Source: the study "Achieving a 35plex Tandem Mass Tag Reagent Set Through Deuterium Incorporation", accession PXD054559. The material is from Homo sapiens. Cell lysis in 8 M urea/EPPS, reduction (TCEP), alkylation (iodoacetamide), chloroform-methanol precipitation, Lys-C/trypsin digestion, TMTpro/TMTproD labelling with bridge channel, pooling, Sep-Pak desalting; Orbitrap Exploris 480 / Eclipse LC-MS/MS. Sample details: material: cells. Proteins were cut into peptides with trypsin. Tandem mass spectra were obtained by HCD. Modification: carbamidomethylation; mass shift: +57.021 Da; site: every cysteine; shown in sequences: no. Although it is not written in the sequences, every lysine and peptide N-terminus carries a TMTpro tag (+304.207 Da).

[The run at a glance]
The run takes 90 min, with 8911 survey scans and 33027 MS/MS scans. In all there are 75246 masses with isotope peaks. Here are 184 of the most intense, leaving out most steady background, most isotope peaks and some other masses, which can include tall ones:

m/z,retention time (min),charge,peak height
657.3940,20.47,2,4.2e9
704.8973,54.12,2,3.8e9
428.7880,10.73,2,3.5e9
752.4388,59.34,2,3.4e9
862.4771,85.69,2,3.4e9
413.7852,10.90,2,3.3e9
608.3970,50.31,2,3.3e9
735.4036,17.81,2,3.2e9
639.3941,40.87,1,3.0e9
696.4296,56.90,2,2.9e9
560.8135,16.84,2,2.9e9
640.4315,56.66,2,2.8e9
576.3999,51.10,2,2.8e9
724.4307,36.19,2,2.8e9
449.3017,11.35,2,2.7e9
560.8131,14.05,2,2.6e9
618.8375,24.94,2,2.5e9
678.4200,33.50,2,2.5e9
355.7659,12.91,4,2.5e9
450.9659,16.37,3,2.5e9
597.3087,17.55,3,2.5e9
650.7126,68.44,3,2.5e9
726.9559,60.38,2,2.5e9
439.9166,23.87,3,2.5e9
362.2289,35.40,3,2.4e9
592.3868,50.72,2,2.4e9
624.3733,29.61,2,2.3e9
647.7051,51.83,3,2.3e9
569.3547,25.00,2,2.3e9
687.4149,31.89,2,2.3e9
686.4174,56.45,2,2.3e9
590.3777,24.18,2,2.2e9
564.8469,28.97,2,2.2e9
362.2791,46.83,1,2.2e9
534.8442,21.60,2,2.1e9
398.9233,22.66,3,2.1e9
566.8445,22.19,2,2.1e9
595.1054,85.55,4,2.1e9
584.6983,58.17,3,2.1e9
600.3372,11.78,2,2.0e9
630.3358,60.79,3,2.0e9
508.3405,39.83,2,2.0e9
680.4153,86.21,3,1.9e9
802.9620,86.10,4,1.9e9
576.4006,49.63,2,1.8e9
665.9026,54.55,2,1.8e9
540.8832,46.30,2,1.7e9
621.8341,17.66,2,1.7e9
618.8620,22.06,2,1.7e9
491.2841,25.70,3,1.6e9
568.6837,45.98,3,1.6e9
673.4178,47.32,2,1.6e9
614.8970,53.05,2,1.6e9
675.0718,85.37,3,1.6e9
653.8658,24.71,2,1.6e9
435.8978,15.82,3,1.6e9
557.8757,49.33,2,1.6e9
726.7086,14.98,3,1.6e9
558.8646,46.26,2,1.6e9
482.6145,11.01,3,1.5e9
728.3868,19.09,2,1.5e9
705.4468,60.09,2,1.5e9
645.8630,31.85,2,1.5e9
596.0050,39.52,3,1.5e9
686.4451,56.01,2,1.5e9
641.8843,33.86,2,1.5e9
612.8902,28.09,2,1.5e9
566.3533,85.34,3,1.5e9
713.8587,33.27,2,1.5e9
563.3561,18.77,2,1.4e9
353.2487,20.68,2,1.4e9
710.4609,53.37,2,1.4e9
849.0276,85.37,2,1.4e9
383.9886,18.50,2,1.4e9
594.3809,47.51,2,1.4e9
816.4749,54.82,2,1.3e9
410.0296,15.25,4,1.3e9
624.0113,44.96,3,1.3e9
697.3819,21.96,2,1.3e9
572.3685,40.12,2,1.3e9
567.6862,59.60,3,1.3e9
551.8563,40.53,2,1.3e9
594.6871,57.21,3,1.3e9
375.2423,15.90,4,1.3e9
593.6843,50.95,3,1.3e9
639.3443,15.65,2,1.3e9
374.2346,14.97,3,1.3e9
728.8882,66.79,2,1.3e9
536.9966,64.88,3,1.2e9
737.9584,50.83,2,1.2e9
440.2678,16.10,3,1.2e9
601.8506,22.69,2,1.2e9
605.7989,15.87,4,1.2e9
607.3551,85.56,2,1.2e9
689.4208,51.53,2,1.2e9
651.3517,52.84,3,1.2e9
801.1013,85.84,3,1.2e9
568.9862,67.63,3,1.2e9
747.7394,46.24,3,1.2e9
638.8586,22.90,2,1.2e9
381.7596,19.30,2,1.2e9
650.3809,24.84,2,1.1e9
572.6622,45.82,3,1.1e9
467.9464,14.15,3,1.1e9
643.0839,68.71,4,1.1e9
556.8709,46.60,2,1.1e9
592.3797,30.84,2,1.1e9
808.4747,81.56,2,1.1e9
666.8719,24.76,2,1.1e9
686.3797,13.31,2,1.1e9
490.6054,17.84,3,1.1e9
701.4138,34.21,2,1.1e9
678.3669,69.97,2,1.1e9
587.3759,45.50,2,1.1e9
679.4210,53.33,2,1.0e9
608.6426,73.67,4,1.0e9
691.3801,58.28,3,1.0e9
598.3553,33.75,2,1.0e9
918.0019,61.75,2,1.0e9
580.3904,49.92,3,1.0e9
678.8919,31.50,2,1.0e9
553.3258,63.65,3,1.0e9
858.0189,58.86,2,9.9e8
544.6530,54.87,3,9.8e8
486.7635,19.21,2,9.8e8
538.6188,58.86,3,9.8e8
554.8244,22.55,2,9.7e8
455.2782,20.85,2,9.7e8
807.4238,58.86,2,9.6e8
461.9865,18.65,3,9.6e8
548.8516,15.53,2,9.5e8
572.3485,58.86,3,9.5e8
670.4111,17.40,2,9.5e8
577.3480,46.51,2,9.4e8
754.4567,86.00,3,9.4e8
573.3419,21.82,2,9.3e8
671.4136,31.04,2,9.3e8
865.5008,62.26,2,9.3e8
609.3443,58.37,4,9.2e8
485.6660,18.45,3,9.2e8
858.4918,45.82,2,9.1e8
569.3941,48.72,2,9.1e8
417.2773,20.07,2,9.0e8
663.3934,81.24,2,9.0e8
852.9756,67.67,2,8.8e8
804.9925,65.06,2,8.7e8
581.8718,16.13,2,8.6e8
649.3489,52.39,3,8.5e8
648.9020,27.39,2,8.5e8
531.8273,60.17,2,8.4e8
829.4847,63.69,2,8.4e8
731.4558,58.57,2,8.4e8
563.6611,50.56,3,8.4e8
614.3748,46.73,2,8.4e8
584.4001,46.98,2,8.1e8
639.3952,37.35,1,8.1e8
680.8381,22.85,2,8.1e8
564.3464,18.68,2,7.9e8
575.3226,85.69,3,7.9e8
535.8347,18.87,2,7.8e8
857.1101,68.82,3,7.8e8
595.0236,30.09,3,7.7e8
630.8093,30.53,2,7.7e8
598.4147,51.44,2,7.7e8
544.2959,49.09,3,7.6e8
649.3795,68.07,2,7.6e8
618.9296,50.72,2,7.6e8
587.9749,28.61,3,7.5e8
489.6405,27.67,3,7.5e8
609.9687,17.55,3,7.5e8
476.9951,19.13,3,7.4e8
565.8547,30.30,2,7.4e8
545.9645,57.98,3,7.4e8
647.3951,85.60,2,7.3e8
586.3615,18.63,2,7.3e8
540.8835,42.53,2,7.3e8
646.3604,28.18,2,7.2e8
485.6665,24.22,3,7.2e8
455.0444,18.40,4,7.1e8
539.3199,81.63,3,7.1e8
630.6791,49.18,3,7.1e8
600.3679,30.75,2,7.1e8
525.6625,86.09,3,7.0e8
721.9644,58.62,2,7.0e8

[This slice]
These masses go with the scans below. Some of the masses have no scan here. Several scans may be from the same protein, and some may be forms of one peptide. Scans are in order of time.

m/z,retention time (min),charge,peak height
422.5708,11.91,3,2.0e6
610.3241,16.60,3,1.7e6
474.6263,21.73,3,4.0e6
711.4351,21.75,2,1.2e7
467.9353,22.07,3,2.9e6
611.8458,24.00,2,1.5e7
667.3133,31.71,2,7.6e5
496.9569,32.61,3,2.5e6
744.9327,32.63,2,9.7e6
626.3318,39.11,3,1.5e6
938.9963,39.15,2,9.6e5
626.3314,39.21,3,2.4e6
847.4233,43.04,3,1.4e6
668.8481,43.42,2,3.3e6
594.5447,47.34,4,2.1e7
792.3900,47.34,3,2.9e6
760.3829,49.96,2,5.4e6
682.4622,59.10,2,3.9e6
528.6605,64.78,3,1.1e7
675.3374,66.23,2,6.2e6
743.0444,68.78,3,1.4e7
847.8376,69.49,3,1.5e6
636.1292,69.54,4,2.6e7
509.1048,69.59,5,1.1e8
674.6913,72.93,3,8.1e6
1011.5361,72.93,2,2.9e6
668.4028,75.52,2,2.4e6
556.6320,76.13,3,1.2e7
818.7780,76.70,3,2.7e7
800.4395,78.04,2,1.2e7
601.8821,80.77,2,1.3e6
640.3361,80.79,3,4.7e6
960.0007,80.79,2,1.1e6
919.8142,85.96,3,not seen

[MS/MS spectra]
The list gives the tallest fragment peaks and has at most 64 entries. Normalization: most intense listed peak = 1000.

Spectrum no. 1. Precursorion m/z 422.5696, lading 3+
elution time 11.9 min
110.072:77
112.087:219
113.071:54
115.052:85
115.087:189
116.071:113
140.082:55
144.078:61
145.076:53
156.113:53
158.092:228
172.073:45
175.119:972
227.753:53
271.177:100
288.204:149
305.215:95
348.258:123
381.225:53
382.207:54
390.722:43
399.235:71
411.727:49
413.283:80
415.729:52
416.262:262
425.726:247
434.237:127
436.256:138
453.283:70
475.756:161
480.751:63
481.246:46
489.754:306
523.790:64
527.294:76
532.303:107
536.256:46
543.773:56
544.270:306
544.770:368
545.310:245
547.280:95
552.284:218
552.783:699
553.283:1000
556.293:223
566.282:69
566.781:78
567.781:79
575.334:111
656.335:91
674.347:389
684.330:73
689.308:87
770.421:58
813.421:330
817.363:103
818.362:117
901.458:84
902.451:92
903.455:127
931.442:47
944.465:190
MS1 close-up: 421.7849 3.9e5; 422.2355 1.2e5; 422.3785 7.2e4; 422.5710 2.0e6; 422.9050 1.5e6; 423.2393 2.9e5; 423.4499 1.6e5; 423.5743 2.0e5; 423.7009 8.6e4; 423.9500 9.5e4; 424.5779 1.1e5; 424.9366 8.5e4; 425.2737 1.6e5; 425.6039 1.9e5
Peptide candidates:
1. MREEQIR - fairly high
2. MREEQLR - very low
I/L variants: identical fragment masses.
Fragments explained for the first candidate: immonium R-17 at 112.087, y1-17 at 158.092, y1 at 175.119, y2-17 at 271.177, y2 at 288.204, tag ion at 305.215, y3-17 at 399.235, y6(2+) at 415.729, y3 at 416.262, b4(2+) at 425.726, b1 at 436.256, b5-18(2+) at 480.751, b5-17(2+) at 481.246, b5(2+) at 489.754, y4-18 at 527.294, y4 at 545.310, b2-17 at 575.334, y5-18 at 656.335, y5 at 674.347, y6-17 at 813.421

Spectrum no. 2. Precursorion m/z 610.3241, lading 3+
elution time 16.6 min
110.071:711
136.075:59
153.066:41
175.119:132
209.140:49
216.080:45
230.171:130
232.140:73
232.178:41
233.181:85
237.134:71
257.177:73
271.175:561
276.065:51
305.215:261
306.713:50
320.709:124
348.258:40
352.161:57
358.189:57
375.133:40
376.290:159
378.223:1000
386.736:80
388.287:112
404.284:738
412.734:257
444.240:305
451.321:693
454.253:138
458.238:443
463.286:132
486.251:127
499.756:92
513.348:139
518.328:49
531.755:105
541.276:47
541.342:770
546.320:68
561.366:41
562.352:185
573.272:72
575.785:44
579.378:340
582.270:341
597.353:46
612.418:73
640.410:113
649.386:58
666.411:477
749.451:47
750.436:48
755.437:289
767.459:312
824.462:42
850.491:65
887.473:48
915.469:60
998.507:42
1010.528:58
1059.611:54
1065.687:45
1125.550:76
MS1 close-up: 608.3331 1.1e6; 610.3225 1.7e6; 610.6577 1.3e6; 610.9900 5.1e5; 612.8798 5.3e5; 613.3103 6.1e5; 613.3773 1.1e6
Peptide candidates:
1. VHVDCM[+15.9949]TSQK - high
Peaks accounted for: immonium H at 110.071, int. HV-28 at 209.140, int. HV at 237.134, b2(2+) at 271.175, int. DC at 276.065, tag ion at 305.215, b3(2+) at 320.709, int. HVD at 352.161, int. VDC at 375.133, a1 at 376.290, b4(2+) at 378.223, b1 at 404.284, y1 at 451.321, b5(2+) at 458.238, a2 at 513.348, b6(2+) at 531.755, b2 at 541.342, y2-18 at 561.366, y2-17 at 562.352, b7-18(2+) at 573.272, y2 at 579.378, a3 at 612.418, b3 at 640.410, y3-17 at 649.386, y3 at 666.411, y4-18 at 749.451, y4-17 at 750.436, b4 at 755.437, y4 at 767.459, y5-64 at 850.491, a5 at 887.473, b5 at 915.469, b6-64 at 998.507, y6-64 at 1010.528, y7-64 at 1125.550

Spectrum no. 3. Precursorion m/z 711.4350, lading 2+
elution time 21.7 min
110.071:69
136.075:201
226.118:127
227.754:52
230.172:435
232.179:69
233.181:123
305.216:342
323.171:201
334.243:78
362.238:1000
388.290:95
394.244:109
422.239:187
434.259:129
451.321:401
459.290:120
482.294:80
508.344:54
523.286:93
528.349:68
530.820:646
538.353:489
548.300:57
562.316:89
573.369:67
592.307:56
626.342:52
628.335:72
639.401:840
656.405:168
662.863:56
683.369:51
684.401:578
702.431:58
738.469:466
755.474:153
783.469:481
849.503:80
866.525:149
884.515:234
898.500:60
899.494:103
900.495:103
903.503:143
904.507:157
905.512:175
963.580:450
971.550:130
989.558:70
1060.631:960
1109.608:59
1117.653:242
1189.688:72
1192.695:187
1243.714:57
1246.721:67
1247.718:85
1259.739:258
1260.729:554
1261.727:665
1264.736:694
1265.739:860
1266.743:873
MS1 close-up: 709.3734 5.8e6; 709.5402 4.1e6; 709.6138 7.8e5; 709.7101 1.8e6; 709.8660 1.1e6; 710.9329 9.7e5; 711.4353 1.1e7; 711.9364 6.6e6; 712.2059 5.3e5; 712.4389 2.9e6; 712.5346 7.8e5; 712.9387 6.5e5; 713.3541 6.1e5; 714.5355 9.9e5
Peptide candidates:
1. GPPQVTSK - high
Peaks accounted for: int. PQ at 226.118, tag ion at 305.216, int. PPQ at 323.171, a1 at 334.243, b1 at 362.238, int. PPQV at 422.239, y1 at 451.321, b2 at 459.290, y6(2+) at 482.294, int. PPQVT at 523.286, a3 at 528.349, y7(2+) at 530.820, y2 at 538.353, y3 at 639.401, a4 at 656.405, b4 at 684.401, p-18(2+) at 702.431, y4 at 738.469, a5 at 755.474, b5 at 783.469, y5-17 at 849.503, y5 at 866.525, b6 at 884.515, y6 at 963.580, b7 at 971.550, y7 at 1060.631

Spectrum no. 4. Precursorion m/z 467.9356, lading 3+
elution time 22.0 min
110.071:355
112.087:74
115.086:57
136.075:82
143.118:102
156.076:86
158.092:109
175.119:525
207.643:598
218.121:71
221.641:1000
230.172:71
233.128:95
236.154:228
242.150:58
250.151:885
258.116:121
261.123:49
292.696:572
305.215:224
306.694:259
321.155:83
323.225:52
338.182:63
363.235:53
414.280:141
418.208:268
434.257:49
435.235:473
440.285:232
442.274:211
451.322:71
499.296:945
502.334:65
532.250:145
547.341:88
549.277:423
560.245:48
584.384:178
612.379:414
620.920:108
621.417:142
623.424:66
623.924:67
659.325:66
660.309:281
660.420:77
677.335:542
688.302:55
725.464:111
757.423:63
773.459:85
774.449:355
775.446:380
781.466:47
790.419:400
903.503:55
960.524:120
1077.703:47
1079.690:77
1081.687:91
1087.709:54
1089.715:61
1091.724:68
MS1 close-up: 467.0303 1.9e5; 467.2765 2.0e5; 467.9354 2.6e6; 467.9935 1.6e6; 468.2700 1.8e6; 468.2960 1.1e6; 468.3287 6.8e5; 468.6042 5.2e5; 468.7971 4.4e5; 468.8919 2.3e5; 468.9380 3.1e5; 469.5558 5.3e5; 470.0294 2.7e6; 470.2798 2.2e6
Peptide candidates:
1. HGLLQNPYR - high
Peaks accounted for: immonium H at 110.071, immonium R-17 at 112.087, immonium Y at 136.075, y1-17 at 158.092, y1 at 175.119, y3(2+) at 218.121, b1(2+) at 221.641, int. PY-28 at 233.128, int. LQ at 242.150, b2(2+) at 250.151, int. PY at 261.123, tag ion at 305.215, b3(2+) at 306.694, y2-17 at 321.155, y2 at 338.182, b4(2+) at 363.235, a1 at 414.280, y3-17 at 418.208, y3 at 435.235, b1 at 442.274, b2 at 499.296, y4-17 at 532.250, y4 at 549.277, a3 at 584.384, b3 at 612.379, y5-17 at 660.309, y5 at 677.335, b4 at 725.464, y6 at 790.419, y7 at 903.503, y8 at 960.524

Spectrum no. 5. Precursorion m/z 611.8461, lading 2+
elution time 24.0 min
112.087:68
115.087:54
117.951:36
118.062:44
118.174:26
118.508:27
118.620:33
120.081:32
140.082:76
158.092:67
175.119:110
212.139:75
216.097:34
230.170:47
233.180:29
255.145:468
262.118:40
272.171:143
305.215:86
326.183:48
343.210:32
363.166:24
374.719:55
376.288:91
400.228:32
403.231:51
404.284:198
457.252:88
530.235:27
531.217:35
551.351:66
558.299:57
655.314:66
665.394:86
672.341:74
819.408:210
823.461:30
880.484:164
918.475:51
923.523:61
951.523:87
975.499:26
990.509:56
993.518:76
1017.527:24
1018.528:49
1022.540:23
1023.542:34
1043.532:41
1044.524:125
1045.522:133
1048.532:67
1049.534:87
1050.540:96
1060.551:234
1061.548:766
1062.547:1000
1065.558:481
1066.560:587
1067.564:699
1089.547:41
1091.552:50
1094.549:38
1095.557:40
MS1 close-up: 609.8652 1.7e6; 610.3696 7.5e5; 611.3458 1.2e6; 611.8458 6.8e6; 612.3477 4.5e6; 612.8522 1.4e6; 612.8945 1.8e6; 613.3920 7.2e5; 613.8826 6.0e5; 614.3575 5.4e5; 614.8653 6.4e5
Peptide candidates:
1. VFNTGGAPR - high
Peaks accounted for: immonium R-17 at 112.087, immonium F at 120.081, y1-17 at 158.092, y1 at 175.119, int. TGG at 216.097, y2-17 at 255.145, y2 at 272.171, tag ion at 305.215, y3-17 at 326.183, y3 at 343.210, int. FNT at 363.166, a1 at 376.288, y4 at 400.228, b1 at 404.284, y5 at 457.252, b2 at 551.351, y6 at 558.299, y7-17 at 655.314, b3 at 665.394, y7 at 672.341, y8 at 819.408, b5 at 823.461, b6 at 880.484, a7 at 923.523, b7 at 951.523

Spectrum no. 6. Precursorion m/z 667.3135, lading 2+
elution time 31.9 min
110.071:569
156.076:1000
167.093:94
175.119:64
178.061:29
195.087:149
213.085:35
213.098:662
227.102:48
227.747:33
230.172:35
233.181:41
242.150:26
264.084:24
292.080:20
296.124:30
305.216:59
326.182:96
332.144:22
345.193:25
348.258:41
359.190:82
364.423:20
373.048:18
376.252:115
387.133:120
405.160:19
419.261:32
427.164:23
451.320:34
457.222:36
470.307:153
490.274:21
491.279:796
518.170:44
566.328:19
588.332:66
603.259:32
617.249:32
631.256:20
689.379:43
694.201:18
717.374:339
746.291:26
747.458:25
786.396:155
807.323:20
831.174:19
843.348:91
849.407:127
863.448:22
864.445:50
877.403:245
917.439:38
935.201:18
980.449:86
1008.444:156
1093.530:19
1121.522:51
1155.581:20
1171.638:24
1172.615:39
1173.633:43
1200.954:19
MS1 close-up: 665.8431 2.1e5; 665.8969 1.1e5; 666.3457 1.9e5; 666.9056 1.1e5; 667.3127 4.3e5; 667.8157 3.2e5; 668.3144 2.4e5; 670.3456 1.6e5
Peptide candidates:
1. ADPECMLGH - high
Peaks accounted for: immonium H at 110.071, y1 at 156.076, y2-18 at 195.087, int. DP at 213.085, y2 at 213.098, int. PE at 227.102, int. CM-28 at 264.084, int. CM at 292.080, tag ion at 305.216, y3 at 326.182, a1 at 348.258, b1 at 376.252, int. PEC at 387.133, int. CML at 405.160, y4 at 457.222, b2 at 491.279, int. PECM at 518.170, b3 at 588.332, y5 at 617.249, int. PECML at 631.256, a4 at 689.379, b4 at 717.374, y6 at 746.291, y7 at 843.348, a5 at 849.407, b5 at 877.403, a6 at 980.449, b6 at 1008.444, a7 at 1093.530, b7 at 1121.522

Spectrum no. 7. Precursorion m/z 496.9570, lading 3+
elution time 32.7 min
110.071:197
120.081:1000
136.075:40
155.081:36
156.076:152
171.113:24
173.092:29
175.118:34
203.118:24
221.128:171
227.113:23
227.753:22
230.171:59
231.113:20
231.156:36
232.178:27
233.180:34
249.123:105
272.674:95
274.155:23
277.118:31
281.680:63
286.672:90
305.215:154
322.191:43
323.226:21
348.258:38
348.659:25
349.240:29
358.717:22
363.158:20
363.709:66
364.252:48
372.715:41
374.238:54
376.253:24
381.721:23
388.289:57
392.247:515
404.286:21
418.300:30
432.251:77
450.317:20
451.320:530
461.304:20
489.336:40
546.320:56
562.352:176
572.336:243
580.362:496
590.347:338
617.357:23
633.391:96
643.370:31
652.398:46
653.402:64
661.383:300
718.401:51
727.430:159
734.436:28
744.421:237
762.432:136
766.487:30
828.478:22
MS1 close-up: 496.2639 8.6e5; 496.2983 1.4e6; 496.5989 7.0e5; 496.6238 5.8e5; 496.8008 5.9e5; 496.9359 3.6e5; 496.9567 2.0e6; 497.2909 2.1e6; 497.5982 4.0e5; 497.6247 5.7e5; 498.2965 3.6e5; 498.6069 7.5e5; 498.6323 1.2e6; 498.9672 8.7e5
Peptide candidates:
1. SPTATFEK - high
Peaks accounted for: immonium F at 120.081, int. TA-18 at 155.081, int. TA at 173.092, int. TF-28 at 221.128, int. TF-18 at 231.113, int. TF at 249.123, int. FE at 277.118, y2-18(2+) at 281.680, tag ion at 305.215, a1 at 364.252, b1 at 392.247, y1 at 451.320, a2 at 461.304, a3 at 562.352, b3-18 at 572.336, y2 at 580.362, b3 at 590.347, a4 at 633.391, b4-18 at 643.370, b4 at 661.383, y3 at 727.430, a5 at 734.436, b5-18 at 744.421, b5 at 762.432, y4 at 828.478

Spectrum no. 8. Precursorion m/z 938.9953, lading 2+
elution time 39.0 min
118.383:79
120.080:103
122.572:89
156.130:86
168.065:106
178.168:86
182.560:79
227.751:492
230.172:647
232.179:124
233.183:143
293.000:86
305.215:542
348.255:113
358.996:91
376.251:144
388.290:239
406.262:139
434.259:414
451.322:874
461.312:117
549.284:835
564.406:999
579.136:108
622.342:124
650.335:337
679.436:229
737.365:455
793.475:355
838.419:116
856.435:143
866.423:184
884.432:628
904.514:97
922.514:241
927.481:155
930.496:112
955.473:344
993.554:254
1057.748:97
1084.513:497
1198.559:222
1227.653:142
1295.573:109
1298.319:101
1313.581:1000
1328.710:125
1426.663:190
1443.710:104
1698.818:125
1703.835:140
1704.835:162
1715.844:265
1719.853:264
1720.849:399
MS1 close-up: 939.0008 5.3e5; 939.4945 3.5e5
Peptide candidates:
1. EDTSFAENDIK - high
Peaks accounted for: immonium F at 120.080, tag ion at 305.215, a1 at 406.262, b1 at 434.259, y1 at 451.322, b2 at 549.284, y2 at 564.406, a3 at 622.342, b3 at 650.335, y3 at 679.436, b4 at 737.365, y4 at 793.475, a5 at 856.435, b5-18 at 866.423, b5 at 884.432, y5-18 at 904.514, y5 at 922.514, a6 at 927.481, b6 at 955.473, y6 at 993.554, b7 at 1084.513, b8 at 1198.559, y8 at 1227.653, b9-18 at 1295.573, b9 at 1313.581, y9 at 1328.710, b10 at 1426.663, y10 at 1443.710

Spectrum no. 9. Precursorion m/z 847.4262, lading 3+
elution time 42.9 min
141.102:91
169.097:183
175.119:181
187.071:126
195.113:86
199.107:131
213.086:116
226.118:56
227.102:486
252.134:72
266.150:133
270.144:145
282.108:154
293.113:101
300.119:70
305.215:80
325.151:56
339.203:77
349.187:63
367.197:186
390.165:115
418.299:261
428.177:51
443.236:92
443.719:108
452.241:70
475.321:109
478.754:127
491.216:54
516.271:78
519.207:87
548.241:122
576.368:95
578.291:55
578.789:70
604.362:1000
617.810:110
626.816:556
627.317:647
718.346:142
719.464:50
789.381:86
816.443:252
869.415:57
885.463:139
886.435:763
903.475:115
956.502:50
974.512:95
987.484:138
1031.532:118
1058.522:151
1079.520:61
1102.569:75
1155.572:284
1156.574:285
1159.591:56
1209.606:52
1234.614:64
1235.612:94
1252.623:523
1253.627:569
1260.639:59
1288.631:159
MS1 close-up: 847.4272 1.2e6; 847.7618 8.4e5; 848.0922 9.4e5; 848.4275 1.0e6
Peptide candidates:
1. LGEPDSAGAGEPPATPAGLGSGGDR - high
Peaks accounted for: int. PA-28 at 141.102, int. PA at 169.097, y1 at 175.119, int. GE at 187.071, int. PP at 195.113, int. TP at 199.107, int. PD at 213.086, int. PAG at 226.118, int. EP at 227.102, int. PAT-18 at 252.134, int. PPA at 266.150, int. PAT at 270.144, int. PDS-18 at 282.108, int. PDS at 300.119, tag ion at 305.215, int. PAGL at 339.203, int. PPAT at 367.197, b1 at 418.299, int. PDSAG at 428.177, y10(2+) at 443.719, b2 at 475.321, y5 at 491.216, y6 at 548.241, a3 at 576.368, y13(2+) at 578.291, y13(2+) M+1 at 578.789, b3 at 604.362, y14-18(2+) at 617.810, y14(2+) at 626.816, y14(2+) M+1 at 627.317, y8 at 718.346, y9 at 789.381, b5 at 816.443, y10-17 at 869.415, b6-18 at 885.463, y10 at 886.435, b6 at 903.475, b7-18 at 956.502, b7 at 974.512, y11 at 987.484, b8 at 1031.532, y12 at 1058.522, b9 at 1102.569, y13 at 1155.572, y13 M+1 at 1156.574, b10 at 1159.591, y14-18 at 1234.614, y14-18 M+1 at 1235.612, y14 at 1252.623, y14 M+1 at 1253.627, a11 at 1260.639, b11 at 1288.631

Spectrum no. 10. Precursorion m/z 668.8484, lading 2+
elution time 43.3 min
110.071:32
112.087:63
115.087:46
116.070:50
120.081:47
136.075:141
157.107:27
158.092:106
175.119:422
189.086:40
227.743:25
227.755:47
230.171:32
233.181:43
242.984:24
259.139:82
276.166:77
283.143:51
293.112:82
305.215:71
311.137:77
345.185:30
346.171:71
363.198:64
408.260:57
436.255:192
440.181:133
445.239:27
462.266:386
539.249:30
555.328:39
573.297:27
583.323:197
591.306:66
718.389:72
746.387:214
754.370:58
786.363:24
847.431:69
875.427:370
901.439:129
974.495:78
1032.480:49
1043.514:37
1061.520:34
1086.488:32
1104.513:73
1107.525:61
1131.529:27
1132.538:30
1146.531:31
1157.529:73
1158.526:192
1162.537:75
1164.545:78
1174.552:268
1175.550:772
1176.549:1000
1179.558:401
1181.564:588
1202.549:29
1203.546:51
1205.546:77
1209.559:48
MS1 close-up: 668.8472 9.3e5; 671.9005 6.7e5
Peptide candidates:
1. MFYEVSTR - high
Peaks accounted for: immonium R-17 at 112.087, immonium F at 120.081, immonium Y at 136.075, y1-18 at 157.107, y1-17 at 158.092, y1 at 175.119, y2-17 at 259.139, y2 at 276.166, tag ion at 305.215, y3-18 at 345.185, y3-17 at 346.171, y3 at 363.198, a1 at 408.260, b1 at 436.255, int. FYE at 440.181, y4-17 at 445.239, y4 at 462.266, int. FYEV at 539.249, a2 at 555.328, y5-18 at 573.297, b2 at 583.323, y5 at 591.306, a3 at 718.389, b3 at 746.387, y6 at 754.370, a4 at 847.431, b4 at 875.427, y7 at 901.439, b5 at 974.495, b6-18 at 1043.514, b6 at 1061.520

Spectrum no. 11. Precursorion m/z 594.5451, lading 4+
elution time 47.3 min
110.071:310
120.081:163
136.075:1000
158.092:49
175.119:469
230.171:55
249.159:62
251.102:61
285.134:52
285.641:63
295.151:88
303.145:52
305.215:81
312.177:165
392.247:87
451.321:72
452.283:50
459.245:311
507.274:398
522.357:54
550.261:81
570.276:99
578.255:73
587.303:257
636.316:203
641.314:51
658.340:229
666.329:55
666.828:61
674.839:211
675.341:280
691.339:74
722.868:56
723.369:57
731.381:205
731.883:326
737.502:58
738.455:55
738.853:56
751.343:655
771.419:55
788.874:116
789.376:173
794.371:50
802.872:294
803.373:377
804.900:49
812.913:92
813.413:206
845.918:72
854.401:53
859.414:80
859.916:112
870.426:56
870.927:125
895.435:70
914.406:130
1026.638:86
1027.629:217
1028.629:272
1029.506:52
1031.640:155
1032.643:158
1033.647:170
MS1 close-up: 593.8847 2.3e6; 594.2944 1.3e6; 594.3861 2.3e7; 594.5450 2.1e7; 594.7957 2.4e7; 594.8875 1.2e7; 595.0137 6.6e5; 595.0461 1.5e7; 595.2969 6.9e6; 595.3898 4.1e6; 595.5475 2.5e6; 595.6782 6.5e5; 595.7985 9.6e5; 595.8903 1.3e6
Peptide candidates:
1. SDEDYLYREELAQFHR - high
Peaks accounted for: immonium H at 110.071, immonium F at 120.081, immonium Y at 136.075, y1-17 at 158.092, y1 at 175.119, int. FH at 285.134, y4-17(2+) at 285.641, y2-17 at 295.151, tag ion at 305.215, y2 at 312.177, b1 at 392.247, y3 at 459.245, b2 at 507.274, y4-17 at 570.276, int. YREE at 578.255, y4 at 587.303, b3 at 636.316, y5-17 at 641.314, y5 at 658.340, y10-17(2+) at 666.329, y10-17(2+) M+1 at 666.828, y10(2+) at 674.839, y10(2+) M+1 at 675.341, y11-17(2+) at 722.868, y11-17(2+) M+1 at 723.369, y11(2+) at 731.381, y11(2+) M+1 at 731.883, b4 at 751.343, y6 at 771.419, b10(2+) at 802.872, b10(2+) M+1 at 803.373, y12(2+) at 812.913, b11(2+) at 859.414, b11(2+) M+1 at 859.916, y13(2+) at 870.426, b5 at 914.406, y8 at 1029.506

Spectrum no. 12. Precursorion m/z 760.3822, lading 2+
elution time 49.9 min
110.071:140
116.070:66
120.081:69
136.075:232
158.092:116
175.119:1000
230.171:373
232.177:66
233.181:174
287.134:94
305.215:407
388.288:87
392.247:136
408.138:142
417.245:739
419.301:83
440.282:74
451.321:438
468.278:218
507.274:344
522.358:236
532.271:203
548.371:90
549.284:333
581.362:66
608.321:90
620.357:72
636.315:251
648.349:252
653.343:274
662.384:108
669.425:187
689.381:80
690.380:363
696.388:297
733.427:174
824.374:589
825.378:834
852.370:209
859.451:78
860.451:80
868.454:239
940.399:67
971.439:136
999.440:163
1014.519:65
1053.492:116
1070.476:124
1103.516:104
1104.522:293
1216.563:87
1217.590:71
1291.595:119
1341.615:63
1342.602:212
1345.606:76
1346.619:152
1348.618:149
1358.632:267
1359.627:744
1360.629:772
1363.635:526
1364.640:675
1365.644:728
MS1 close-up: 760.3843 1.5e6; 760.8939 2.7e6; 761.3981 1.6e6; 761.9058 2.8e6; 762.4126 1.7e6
Peptide candidates:
1. YLDYEDLER - high
Peaks accounted for: immonium Y at 136.075, y1-17 at 158.092, y1 at 175.119, y2-17 at 287.134, tag ion at 305.215, int. DYE at 408.138, y3 at 417.245, a1 at 440.282, b1 at 468.278, y4 at 532.271, b2 at 581.362, b3 at 696.388, y6 at 824.374, b4 at 859.451, b4 M+1 at 860.451, b6 at 1103.516

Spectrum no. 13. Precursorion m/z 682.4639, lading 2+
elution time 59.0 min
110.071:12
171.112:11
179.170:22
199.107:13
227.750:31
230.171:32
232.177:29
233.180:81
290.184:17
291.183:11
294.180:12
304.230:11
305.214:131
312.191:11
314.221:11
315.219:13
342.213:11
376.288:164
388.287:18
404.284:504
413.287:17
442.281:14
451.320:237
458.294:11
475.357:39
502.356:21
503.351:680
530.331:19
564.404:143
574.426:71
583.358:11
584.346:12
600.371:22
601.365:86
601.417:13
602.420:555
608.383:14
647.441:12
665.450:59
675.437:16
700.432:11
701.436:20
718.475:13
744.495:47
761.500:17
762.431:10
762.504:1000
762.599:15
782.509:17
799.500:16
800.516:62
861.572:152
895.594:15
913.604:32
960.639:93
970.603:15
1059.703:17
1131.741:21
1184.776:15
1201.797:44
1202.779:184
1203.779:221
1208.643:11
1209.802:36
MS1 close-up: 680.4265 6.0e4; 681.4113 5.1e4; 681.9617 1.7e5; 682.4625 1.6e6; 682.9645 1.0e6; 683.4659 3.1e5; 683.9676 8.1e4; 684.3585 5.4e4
Peptide candidates:
1. VVVPTLK - high
Peaks accounted for: int. PT-28 at 171.112, int. PT at 199.107, int. PTL-18 at 294.180, tag ion at 305.214, int. PTL at 312.191, a1 at 376.288, b1 at 404.284, y1 at 451.320, a2 at 475.357, b2 at 503.351, y2 at 564.404, a3 at 574.426, b3 at 602.420, y3-18 at 647.441, y3 at 665.450, y4-18 at 744.495, y4 at 762.504, b5-18 at 782.509, b5 at 800.516, y5 at 861.572, b6-18 at 895.594, b6 at 913.604, y6 at 960.639

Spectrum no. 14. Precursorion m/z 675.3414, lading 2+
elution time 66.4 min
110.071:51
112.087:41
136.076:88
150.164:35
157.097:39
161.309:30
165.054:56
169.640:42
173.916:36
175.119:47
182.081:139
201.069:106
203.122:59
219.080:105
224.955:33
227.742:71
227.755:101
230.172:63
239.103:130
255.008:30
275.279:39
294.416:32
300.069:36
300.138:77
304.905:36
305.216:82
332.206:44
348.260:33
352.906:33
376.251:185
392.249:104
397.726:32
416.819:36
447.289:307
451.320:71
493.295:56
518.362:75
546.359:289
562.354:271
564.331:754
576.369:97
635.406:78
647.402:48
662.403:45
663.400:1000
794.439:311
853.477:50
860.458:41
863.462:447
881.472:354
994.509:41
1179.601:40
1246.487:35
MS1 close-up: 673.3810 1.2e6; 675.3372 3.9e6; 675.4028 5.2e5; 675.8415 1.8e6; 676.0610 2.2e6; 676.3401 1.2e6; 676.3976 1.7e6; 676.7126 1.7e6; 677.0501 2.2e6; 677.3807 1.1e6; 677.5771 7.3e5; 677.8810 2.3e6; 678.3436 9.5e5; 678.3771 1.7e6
Peptide candidates:
1. STAVMSMVGY - high
Peaks accounted for: immonium Y at 136.076, int. VG at 157.097, y1 at 182.081, int. MS-18 at 201.069, int. MS at 219.080, y2 at 239.103, tag ion at 305.216, b1 at 392.249, b2 at 493.295, b3 at 564.331, a4 at 635.406, b4 at 663.400, b5 at 794.439, a6 at 853.477, b6-18 at 863.462, b6 at 881.472, b7-18 at 994.509

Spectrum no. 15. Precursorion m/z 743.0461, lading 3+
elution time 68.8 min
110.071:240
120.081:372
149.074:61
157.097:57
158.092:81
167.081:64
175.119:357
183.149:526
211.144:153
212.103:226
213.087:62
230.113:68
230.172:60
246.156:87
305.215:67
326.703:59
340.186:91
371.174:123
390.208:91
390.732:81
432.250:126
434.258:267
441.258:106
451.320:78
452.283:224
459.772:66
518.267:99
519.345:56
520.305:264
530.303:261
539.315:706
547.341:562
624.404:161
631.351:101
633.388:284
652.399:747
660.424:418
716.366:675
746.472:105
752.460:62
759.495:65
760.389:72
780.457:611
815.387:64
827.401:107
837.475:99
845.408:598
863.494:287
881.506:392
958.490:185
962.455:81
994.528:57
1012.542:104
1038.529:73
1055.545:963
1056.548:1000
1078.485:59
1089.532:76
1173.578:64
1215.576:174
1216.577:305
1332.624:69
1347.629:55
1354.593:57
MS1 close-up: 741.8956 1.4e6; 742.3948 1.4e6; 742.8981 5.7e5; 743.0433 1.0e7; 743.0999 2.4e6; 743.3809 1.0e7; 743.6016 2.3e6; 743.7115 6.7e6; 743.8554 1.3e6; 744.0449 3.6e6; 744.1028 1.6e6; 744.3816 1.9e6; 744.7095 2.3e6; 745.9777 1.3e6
Peptide candidates:
1. FSIQTMCPIEGEGNIAR - high
Peaks accounted for: immonium F at 120.081, y1-17 at 158.092, y1 at 175.119, int. PI-28 at 183.149, int. PI at 211.144, int. QT-18 at 212.103, int. QT at 230.113, y2 at 246.156, tag ion at 305.215, int. PIE at 340.186, int. CPI at 371.174, b1 at 452.283, y5 at 530.303, b2 at 539.315, a3 at 624.404, b3 at 652.399, y7 at 716.366, a4 at 752.460, b4 at 780.457, y8-18 at 827.401, y8 at 845.408, b5-18 at 863.494, b5 at 881.506, y9 at 958.490, b6-18 at 994.528, b6 at 1012.542, y10-17 at 1038.529, y10 at 1055.545, y10 M+1 at 1056.548, y11 at 1215.576

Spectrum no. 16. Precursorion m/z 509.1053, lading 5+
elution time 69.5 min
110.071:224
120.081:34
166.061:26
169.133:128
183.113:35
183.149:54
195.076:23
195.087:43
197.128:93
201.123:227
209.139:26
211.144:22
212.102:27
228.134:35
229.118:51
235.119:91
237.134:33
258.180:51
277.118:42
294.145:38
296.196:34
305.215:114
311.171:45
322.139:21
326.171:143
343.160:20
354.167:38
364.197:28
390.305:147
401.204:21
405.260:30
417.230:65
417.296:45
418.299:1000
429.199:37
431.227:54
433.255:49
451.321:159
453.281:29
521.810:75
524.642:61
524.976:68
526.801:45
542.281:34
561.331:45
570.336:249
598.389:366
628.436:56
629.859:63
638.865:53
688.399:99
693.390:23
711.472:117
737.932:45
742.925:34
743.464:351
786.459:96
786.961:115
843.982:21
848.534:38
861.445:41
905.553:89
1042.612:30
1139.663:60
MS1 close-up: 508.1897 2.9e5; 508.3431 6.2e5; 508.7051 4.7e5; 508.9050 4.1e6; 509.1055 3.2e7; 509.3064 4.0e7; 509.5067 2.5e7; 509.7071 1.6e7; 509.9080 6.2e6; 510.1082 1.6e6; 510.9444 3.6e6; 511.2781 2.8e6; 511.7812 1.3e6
Peptide candidates:
1. LPLDINPVVHPHGHIFK - high
Peaks accounted for: immonium H at 110.071, immonium F at 120.081, int. PV-28 at 169.133, int. PL-28 at 183.149, int. HG at 195.087, int. PV at 197.128, int. LD-28 at 201.123, int. VH-28 at 209.139, int. PL at 211.144, int. NP at 212.102, int. IN at 228.134, int. LD at 229.118, int. HP at 235.119, int. VH at 237.134, int. PVV at 296.196, tag ion at 305.215, int. NPV at 311.171, int. PLD at 326.171, int. DIN at 343.160, a1 at 390.305, b1 at 418.299, int. HPHG at 429.199, int. PVVH at 433.255, y1 at 451.321, y5(2+) at 453.281, y6(2+) at 521.810, y11(3+) at 524.642, y11(3+) M+1 at 524.976, int. PHGHI at 542.281, y7(2+) at 570.336, y2 at 598.389, b3 at 628.436, y8(2+) at 638.865, y9(2+) at 688.399, y3 at 711.472, y10(2+) at 737.932, b4 at 743.464, y11(2+) at 786.459, y11(2+) M+1 at 786.961, y4 at 848.534, y5 at 905.553, y6 at 1042.612, y7 at 1139.663

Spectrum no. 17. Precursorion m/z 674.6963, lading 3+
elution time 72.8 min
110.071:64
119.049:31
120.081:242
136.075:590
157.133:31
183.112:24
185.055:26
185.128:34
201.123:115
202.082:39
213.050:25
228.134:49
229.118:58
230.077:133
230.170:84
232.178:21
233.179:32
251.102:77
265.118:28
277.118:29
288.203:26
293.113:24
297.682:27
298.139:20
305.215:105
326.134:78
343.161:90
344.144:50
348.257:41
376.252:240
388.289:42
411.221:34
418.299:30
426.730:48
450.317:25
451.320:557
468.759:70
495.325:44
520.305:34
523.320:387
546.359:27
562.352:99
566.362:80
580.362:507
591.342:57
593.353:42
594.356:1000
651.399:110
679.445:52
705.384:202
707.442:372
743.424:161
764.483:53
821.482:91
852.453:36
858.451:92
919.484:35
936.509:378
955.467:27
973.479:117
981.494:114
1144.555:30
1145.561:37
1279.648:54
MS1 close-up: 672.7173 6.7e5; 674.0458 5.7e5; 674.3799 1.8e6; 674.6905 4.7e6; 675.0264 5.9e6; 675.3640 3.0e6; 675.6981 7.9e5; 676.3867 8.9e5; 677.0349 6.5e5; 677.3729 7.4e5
Peptide candidates:
1. AFALNDLDDYEK - high
Peaks accounted for: immonium F at 120.081, immonium Y at 136.075, int. AL-28 at 157.133, int. AL at 185.128, int. DL-28 at 201.123, int. ND-28 at 202.082, int. LN at 228.134, int. DL at 229.118, int. ND at 230.077, int. YE-28 at 265.118, int. YE at 293.113, tag ion at 305.215, int. LND at 343.161, int. DLD at 344.144, a1 at 348.257, b1 at 376.252, y1 at 451.320, a2 at 495.325, b2 at 523.320, y2-18 at 562.352, a3 at 566.362, y2 at 580.362, b3 at 594.356, a4 at 679.445, b4 at 707.442, y3 at 743.424, b5 at 821.482, y4 at 858.451, b6-17 at 919.484, b6 at 936.509, y5-18 at 955.467, y5 at 973.479, b9 at 1279.648

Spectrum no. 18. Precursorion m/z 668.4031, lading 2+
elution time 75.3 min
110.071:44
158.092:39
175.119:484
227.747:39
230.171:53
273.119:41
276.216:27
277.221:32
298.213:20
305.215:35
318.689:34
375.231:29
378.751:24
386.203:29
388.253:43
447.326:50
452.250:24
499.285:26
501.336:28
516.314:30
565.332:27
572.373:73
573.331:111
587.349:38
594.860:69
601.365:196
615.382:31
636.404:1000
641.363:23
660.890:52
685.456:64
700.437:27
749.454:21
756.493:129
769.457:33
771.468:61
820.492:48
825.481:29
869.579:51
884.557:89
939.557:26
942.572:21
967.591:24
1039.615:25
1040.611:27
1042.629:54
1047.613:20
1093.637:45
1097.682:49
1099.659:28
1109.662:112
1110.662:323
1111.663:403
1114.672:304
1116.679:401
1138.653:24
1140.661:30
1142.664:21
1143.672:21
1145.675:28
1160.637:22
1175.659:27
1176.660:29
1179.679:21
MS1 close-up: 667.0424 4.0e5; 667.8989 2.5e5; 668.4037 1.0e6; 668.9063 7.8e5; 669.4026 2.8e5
Peptide candidates:
1. M[+15.9949]LALALLDR - high
Peaks accounted for: y1-17 at 158.092, y1 at 175.119, y2-17 at 273.119, tag ion at 305.215, y3-17 at 386.203, b1 at 452.250, y4-17 at 499.285, b2-64 at 501.336, y4 at 516.314, b2 at 565.332, b3-64 at 572.373, y5 at 587.349, p-64(2+) at 636.404, b4-64 at 685.456, y6 at 700.437, b4 at 749.454, b5-64 at 756.493, y7 at 771.468, b5 at 820.492, b6-64 at 869.579, y8 at 884.557, b8-64 at 1097.682, b8-18 at 1143.672

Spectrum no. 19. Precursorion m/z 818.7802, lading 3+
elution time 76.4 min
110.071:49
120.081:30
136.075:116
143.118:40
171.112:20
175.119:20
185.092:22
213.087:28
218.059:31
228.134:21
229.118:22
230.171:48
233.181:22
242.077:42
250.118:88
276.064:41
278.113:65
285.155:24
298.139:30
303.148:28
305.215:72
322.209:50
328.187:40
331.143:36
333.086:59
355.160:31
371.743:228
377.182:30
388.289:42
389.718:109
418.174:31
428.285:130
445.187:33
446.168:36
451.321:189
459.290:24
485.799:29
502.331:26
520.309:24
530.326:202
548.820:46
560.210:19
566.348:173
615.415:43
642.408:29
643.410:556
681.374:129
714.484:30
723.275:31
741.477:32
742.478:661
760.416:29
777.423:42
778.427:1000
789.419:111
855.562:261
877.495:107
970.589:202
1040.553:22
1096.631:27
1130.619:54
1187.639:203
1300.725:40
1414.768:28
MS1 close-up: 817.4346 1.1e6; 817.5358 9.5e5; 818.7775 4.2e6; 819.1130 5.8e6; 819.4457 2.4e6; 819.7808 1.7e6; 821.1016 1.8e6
Peptide candidates:
1. PGAIVIDCGINYVPDDK - high
Peaks accounted for: immonium Y at 136.075, int. GI-28 at 143.118, int. GI at 171.112, int. PD-28 at 185.092, int. PD at 213.087, int. CG at 218.059, int. IN at 228.134, int. ID at 229.118, int. NY-28 at 250.118, int. DC at 276.064, int. NY at 278.113, int. GIN at 285.155, tag ion at 305.215, int. VID at 328.187, int. CGI at 331.143, int. DCG at 333.086, int. NYV at 377.182, y4(2+) at 389.718, int. CGIN at 445.187, int. IDCG at 446.168, y1 at 451.321, b2 at 459.290, a3 at 502.331, b3 at 530.326, y2 at 566.348, a4 at 615.415, b4 at 643.410, y3 at 681.374, a5 at 714.484, b5 at 742.478, y4-18 at 760.416, y4 at 778.427, b6 at 855.562, y5 at 877.495, b7 at 970.589, y6 at 1040.553, b8 at 1130.619, b9 at 1187.639, b10 at 1300.725, b11 at 1414.768

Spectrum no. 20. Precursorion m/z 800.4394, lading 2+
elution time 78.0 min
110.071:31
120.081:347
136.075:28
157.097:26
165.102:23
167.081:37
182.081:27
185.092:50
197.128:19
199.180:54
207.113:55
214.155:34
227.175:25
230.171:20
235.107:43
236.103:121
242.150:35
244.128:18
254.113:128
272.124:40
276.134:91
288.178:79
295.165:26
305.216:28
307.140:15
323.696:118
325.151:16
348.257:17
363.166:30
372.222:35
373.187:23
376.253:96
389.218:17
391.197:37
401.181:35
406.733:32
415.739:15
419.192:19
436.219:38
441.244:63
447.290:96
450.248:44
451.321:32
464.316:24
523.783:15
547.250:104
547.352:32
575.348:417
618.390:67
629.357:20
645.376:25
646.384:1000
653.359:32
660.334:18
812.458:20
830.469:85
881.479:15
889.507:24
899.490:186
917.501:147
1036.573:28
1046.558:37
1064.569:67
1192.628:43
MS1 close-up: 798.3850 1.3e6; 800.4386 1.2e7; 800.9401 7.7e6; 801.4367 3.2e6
Peptide candidates:
1. AAQAPSSFQLLY - high
Peaks accounted for: immonium F at 120.081, immonium Y at 136.075, int. PS-28 at 157.097, int. PS-18 at 167.081, y1 at 182.081, int. PS at 185.092, int. LL-28 at 199.180, int. SF-28 at 207.113, int. QL-28 at 214.155, int. LL at 227.175, int. SF at 235.107, int. QL at 242.150, int. PSS-18 at 254.113, int. PSS at 272.124, int. FQ at 276.134, y2 at 295.165, tag ion at 305.216, a1 at 348.257, int. SFQ at 363.166, b1 at 376.253, int. FQL at 389.218, int. PSSF at 419.192, b2 at 447.290, int. PSSFQ at 547.250, a3 at 547.352, b3 at 575.348, a4 at 618.390, b4-17 at 629.357, b4 at 646.384, int. PSSFQL at 660.334, b6-18 at 812.458, b6 at 830.469, a7 at 889.507, b7-18 at 899.490, b7 at 917.501, a8 at 1036.573, b8-18 at 1046.558, b8 at 1064.569, b9 at 1192.628

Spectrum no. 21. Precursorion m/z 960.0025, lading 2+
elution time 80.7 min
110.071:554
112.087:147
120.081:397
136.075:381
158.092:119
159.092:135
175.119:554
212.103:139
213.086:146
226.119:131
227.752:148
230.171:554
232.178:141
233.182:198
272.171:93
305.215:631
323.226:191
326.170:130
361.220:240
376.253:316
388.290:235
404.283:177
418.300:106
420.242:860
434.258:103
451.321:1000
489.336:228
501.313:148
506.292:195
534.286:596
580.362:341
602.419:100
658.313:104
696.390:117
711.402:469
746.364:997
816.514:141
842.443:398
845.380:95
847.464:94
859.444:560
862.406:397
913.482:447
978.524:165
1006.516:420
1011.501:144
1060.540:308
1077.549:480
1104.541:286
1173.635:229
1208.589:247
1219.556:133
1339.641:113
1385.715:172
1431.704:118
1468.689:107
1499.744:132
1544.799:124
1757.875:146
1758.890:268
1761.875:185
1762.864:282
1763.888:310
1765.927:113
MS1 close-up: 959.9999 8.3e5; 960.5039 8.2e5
Peptide candidates:
1. DNPDLFAMMEK - high
Peaks accounted for: immonium F at 120.081, int. NP at 212.103, int. PD at 213.086, tag ion at 305.215, int. PDL at 326.170, b1 at 420.242, y1 at 451.321, a2 at 506.292, b2 at 534.286, y2 at 580.362, y3 at 711.402, b4 at 746.364, y4 at 842.443, b5 at 859.444, y5 at 913.482, a6 at 978.524, b6 at 1006.516, y6 at 1060.540, b7 at 1077.549, y7 at 1173.635, b8 at 1208.589, b9 at 1339.641, y9 at 1385.715, b10 at 1468.689, y10 at 1499.744

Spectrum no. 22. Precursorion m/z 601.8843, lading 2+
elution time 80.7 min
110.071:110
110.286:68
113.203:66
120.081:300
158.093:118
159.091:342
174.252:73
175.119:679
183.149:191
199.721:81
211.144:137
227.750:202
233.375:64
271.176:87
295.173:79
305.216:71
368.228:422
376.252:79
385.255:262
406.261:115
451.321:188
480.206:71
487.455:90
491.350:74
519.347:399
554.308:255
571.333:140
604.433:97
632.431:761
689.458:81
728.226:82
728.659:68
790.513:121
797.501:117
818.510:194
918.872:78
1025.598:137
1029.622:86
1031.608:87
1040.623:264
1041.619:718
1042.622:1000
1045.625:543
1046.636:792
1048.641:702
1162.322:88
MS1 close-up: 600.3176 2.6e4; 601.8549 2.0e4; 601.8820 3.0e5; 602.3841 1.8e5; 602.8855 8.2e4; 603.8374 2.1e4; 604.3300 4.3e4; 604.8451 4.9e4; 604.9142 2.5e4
Peptide candidates:
1. TLLWPLR - high
Peaks accounted for: y1-17 at 158.093, immonium W at 159.091, y1 at 175.119, y2-17 at 271.176, tag ion at 305.216, y3-17 at 368.228, y3 at 385.255, b1 at 406.261, a2 at 491.350, b2 at 519.347, y4-17 at 554.308, y4 at 571.333, a3 at 604.433, b3 at 632.431, a4 at 790.513, y6 at 797.501, b4 at 818.510

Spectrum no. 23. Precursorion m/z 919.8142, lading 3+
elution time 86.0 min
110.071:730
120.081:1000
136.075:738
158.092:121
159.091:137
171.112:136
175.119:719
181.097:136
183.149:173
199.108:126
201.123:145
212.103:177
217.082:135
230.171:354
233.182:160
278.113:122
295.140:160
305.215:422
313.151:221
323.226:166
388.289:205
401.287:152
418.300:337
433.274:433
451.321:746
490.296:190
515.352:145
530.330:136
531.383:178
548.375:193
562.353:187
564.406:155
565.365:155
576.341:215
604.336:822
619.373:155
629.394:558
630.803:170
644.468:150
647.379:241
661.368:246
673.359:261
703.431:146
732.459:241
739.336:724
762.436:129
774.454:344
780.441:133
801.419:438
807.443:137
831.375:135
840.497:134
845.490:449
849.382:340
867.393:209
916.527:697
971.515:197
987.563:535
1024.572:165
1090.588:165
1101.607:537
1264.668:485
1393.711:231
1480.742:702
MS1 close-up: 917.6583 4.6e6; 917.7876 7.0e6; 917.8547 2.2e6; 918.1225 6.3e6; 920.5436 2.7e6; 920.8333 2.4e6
Peptide candidates:
1. TNVLYELAQYASEPSEQELLR - medium
Peaks accounted for: immonium Y at 136.075, y1-17 at 158.092, y1 at 175.119, tag ion at 305.215, y3 at 401.287, y4 at 530.330, b3 at 619.373, b4 at 732.459, y8 at 971.515, b6 at 1024.572

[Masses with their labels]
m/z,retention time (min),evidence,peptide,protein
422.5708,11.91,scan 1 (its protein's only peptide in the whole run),MREEQIR,SH2D4A (or a close relative) (rests on one peptide)
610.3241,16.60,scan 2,VHVDCM[+15.9949]TSQK,CAD
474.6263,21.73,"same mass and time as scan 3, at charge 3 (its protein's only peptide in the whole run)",GPPQVTSK,EXOC8 (rests on one peptide)
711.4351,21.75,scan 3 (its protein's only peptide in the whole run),GPPQVTSK,EXOC8 (rests on one peptide)
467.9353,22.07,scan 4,HGLLQNPYR,BRCA1
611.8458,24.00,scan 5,VFNTGGAPR,CAD
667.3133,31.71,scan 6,ADPECMLGH,DCAF1
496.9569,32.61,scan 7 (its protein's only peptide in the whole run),SPTATFEK,GPBP1L1 (rests on one peptide)
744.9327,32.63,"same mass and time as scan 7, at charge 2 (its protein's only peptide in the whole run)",SPTATFEK,GPBP1L1 (rests on one peptide)
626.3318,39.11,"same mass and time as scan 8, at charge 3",EDTSFAENDIK,BRCA1
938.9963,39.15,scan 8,EDTSFAENDIK,BRCA1
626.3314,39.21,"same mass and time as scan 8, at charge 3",EDTSFAENDIK,BRCA1
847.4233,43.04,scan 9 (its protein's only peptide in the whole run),LGEPDSAGAGEPPATPAGLGSGGDR,DMWD (rests on one peptide)
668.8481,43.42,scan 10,MFYEVSTR,CAD
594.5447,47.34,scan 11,SDEDYLYREELAQFHR,POR
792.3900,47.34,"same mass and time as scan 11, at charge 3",SDEDYLYREELAQFHR,POR
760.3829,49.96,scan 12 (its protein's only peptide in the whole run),YLDYEDLER,KDM4C (rests on one peptide)
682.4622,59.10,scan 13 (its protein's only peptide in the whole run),VVVPTLK,ARHGEF5 (rests on one peptide)
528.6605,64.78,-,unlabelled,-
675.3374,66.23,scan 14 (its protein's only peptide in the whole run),STAVMSMVGY,ATR (or a close relative) (rests on one peptide)
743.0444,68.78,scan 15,FSIQTMCPIEGEGNIAR,AIMP2
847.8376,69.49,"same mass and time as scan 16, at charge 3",LPLDINPVVHPHGHIFK,TTLL12
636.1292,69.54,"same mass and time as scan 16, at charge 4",LPLDINPVVHPHGHIFK,TTLL12
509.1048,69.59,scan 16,LPLDINPVVHPHGHIFK,TTLL12
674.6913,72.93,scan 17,AFALNDLDDYEK,TTLL12
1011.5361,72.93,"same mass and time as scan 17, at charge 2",AFALNDLDDYEK,TTLL12
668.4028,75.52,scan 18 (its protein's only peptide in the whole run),M[+15.9949]LALALLDR,NUP205 (rests on one peptide)
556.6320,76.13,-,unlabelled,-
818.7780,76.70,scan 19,PGAIVIDCGINYVPDDK,MTHFD1
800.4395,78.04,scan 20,AAQAPSSFQLLY,MTHFD1
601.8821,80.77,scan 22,TLLWPLR,TTLL12
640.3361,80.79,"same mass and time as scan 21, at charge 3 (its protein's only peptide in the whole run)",DNPDLFAMMEK,WDR35 (rests on one peptide)
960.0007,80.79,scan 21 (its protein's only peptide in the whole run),DNPDLFAMMEK,WDR35 (rests on one peptide)
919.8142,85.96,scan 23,TNVLYELAQYASEPSEQELLR (uncertain),"POR, if the peptide is right"

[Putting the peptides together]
- Scans 2, 5 and 10: 3 peptides of Multifunctional protein CAD (CAD, P27708). These scans cover residues 169-177, 1451-1460 and 1968-1975 of its 2225 residues.
- Scans 4 and 8: 2 peptides of Breast cancer type 1 susceptibility protein (BRCA1, P38398). These scans cover residues 971-979 and 1161-1171 of its 1863 residues.
- Scans 16, 17 and 22: 3 peptides of Tubulin--tyrosine ligase-like protein 12 (TTLL12, Q14166). These scans cover residues 224-230, 290-306 and 499-510 of its 644 residues.
- Scans 19 and 20: 2 peptides of C-1-tetrahydrofolate synthase, cytoplasmic (MTHFD1, P11586). These scans cover residues 229-245 and 805-816 of its 935 residues.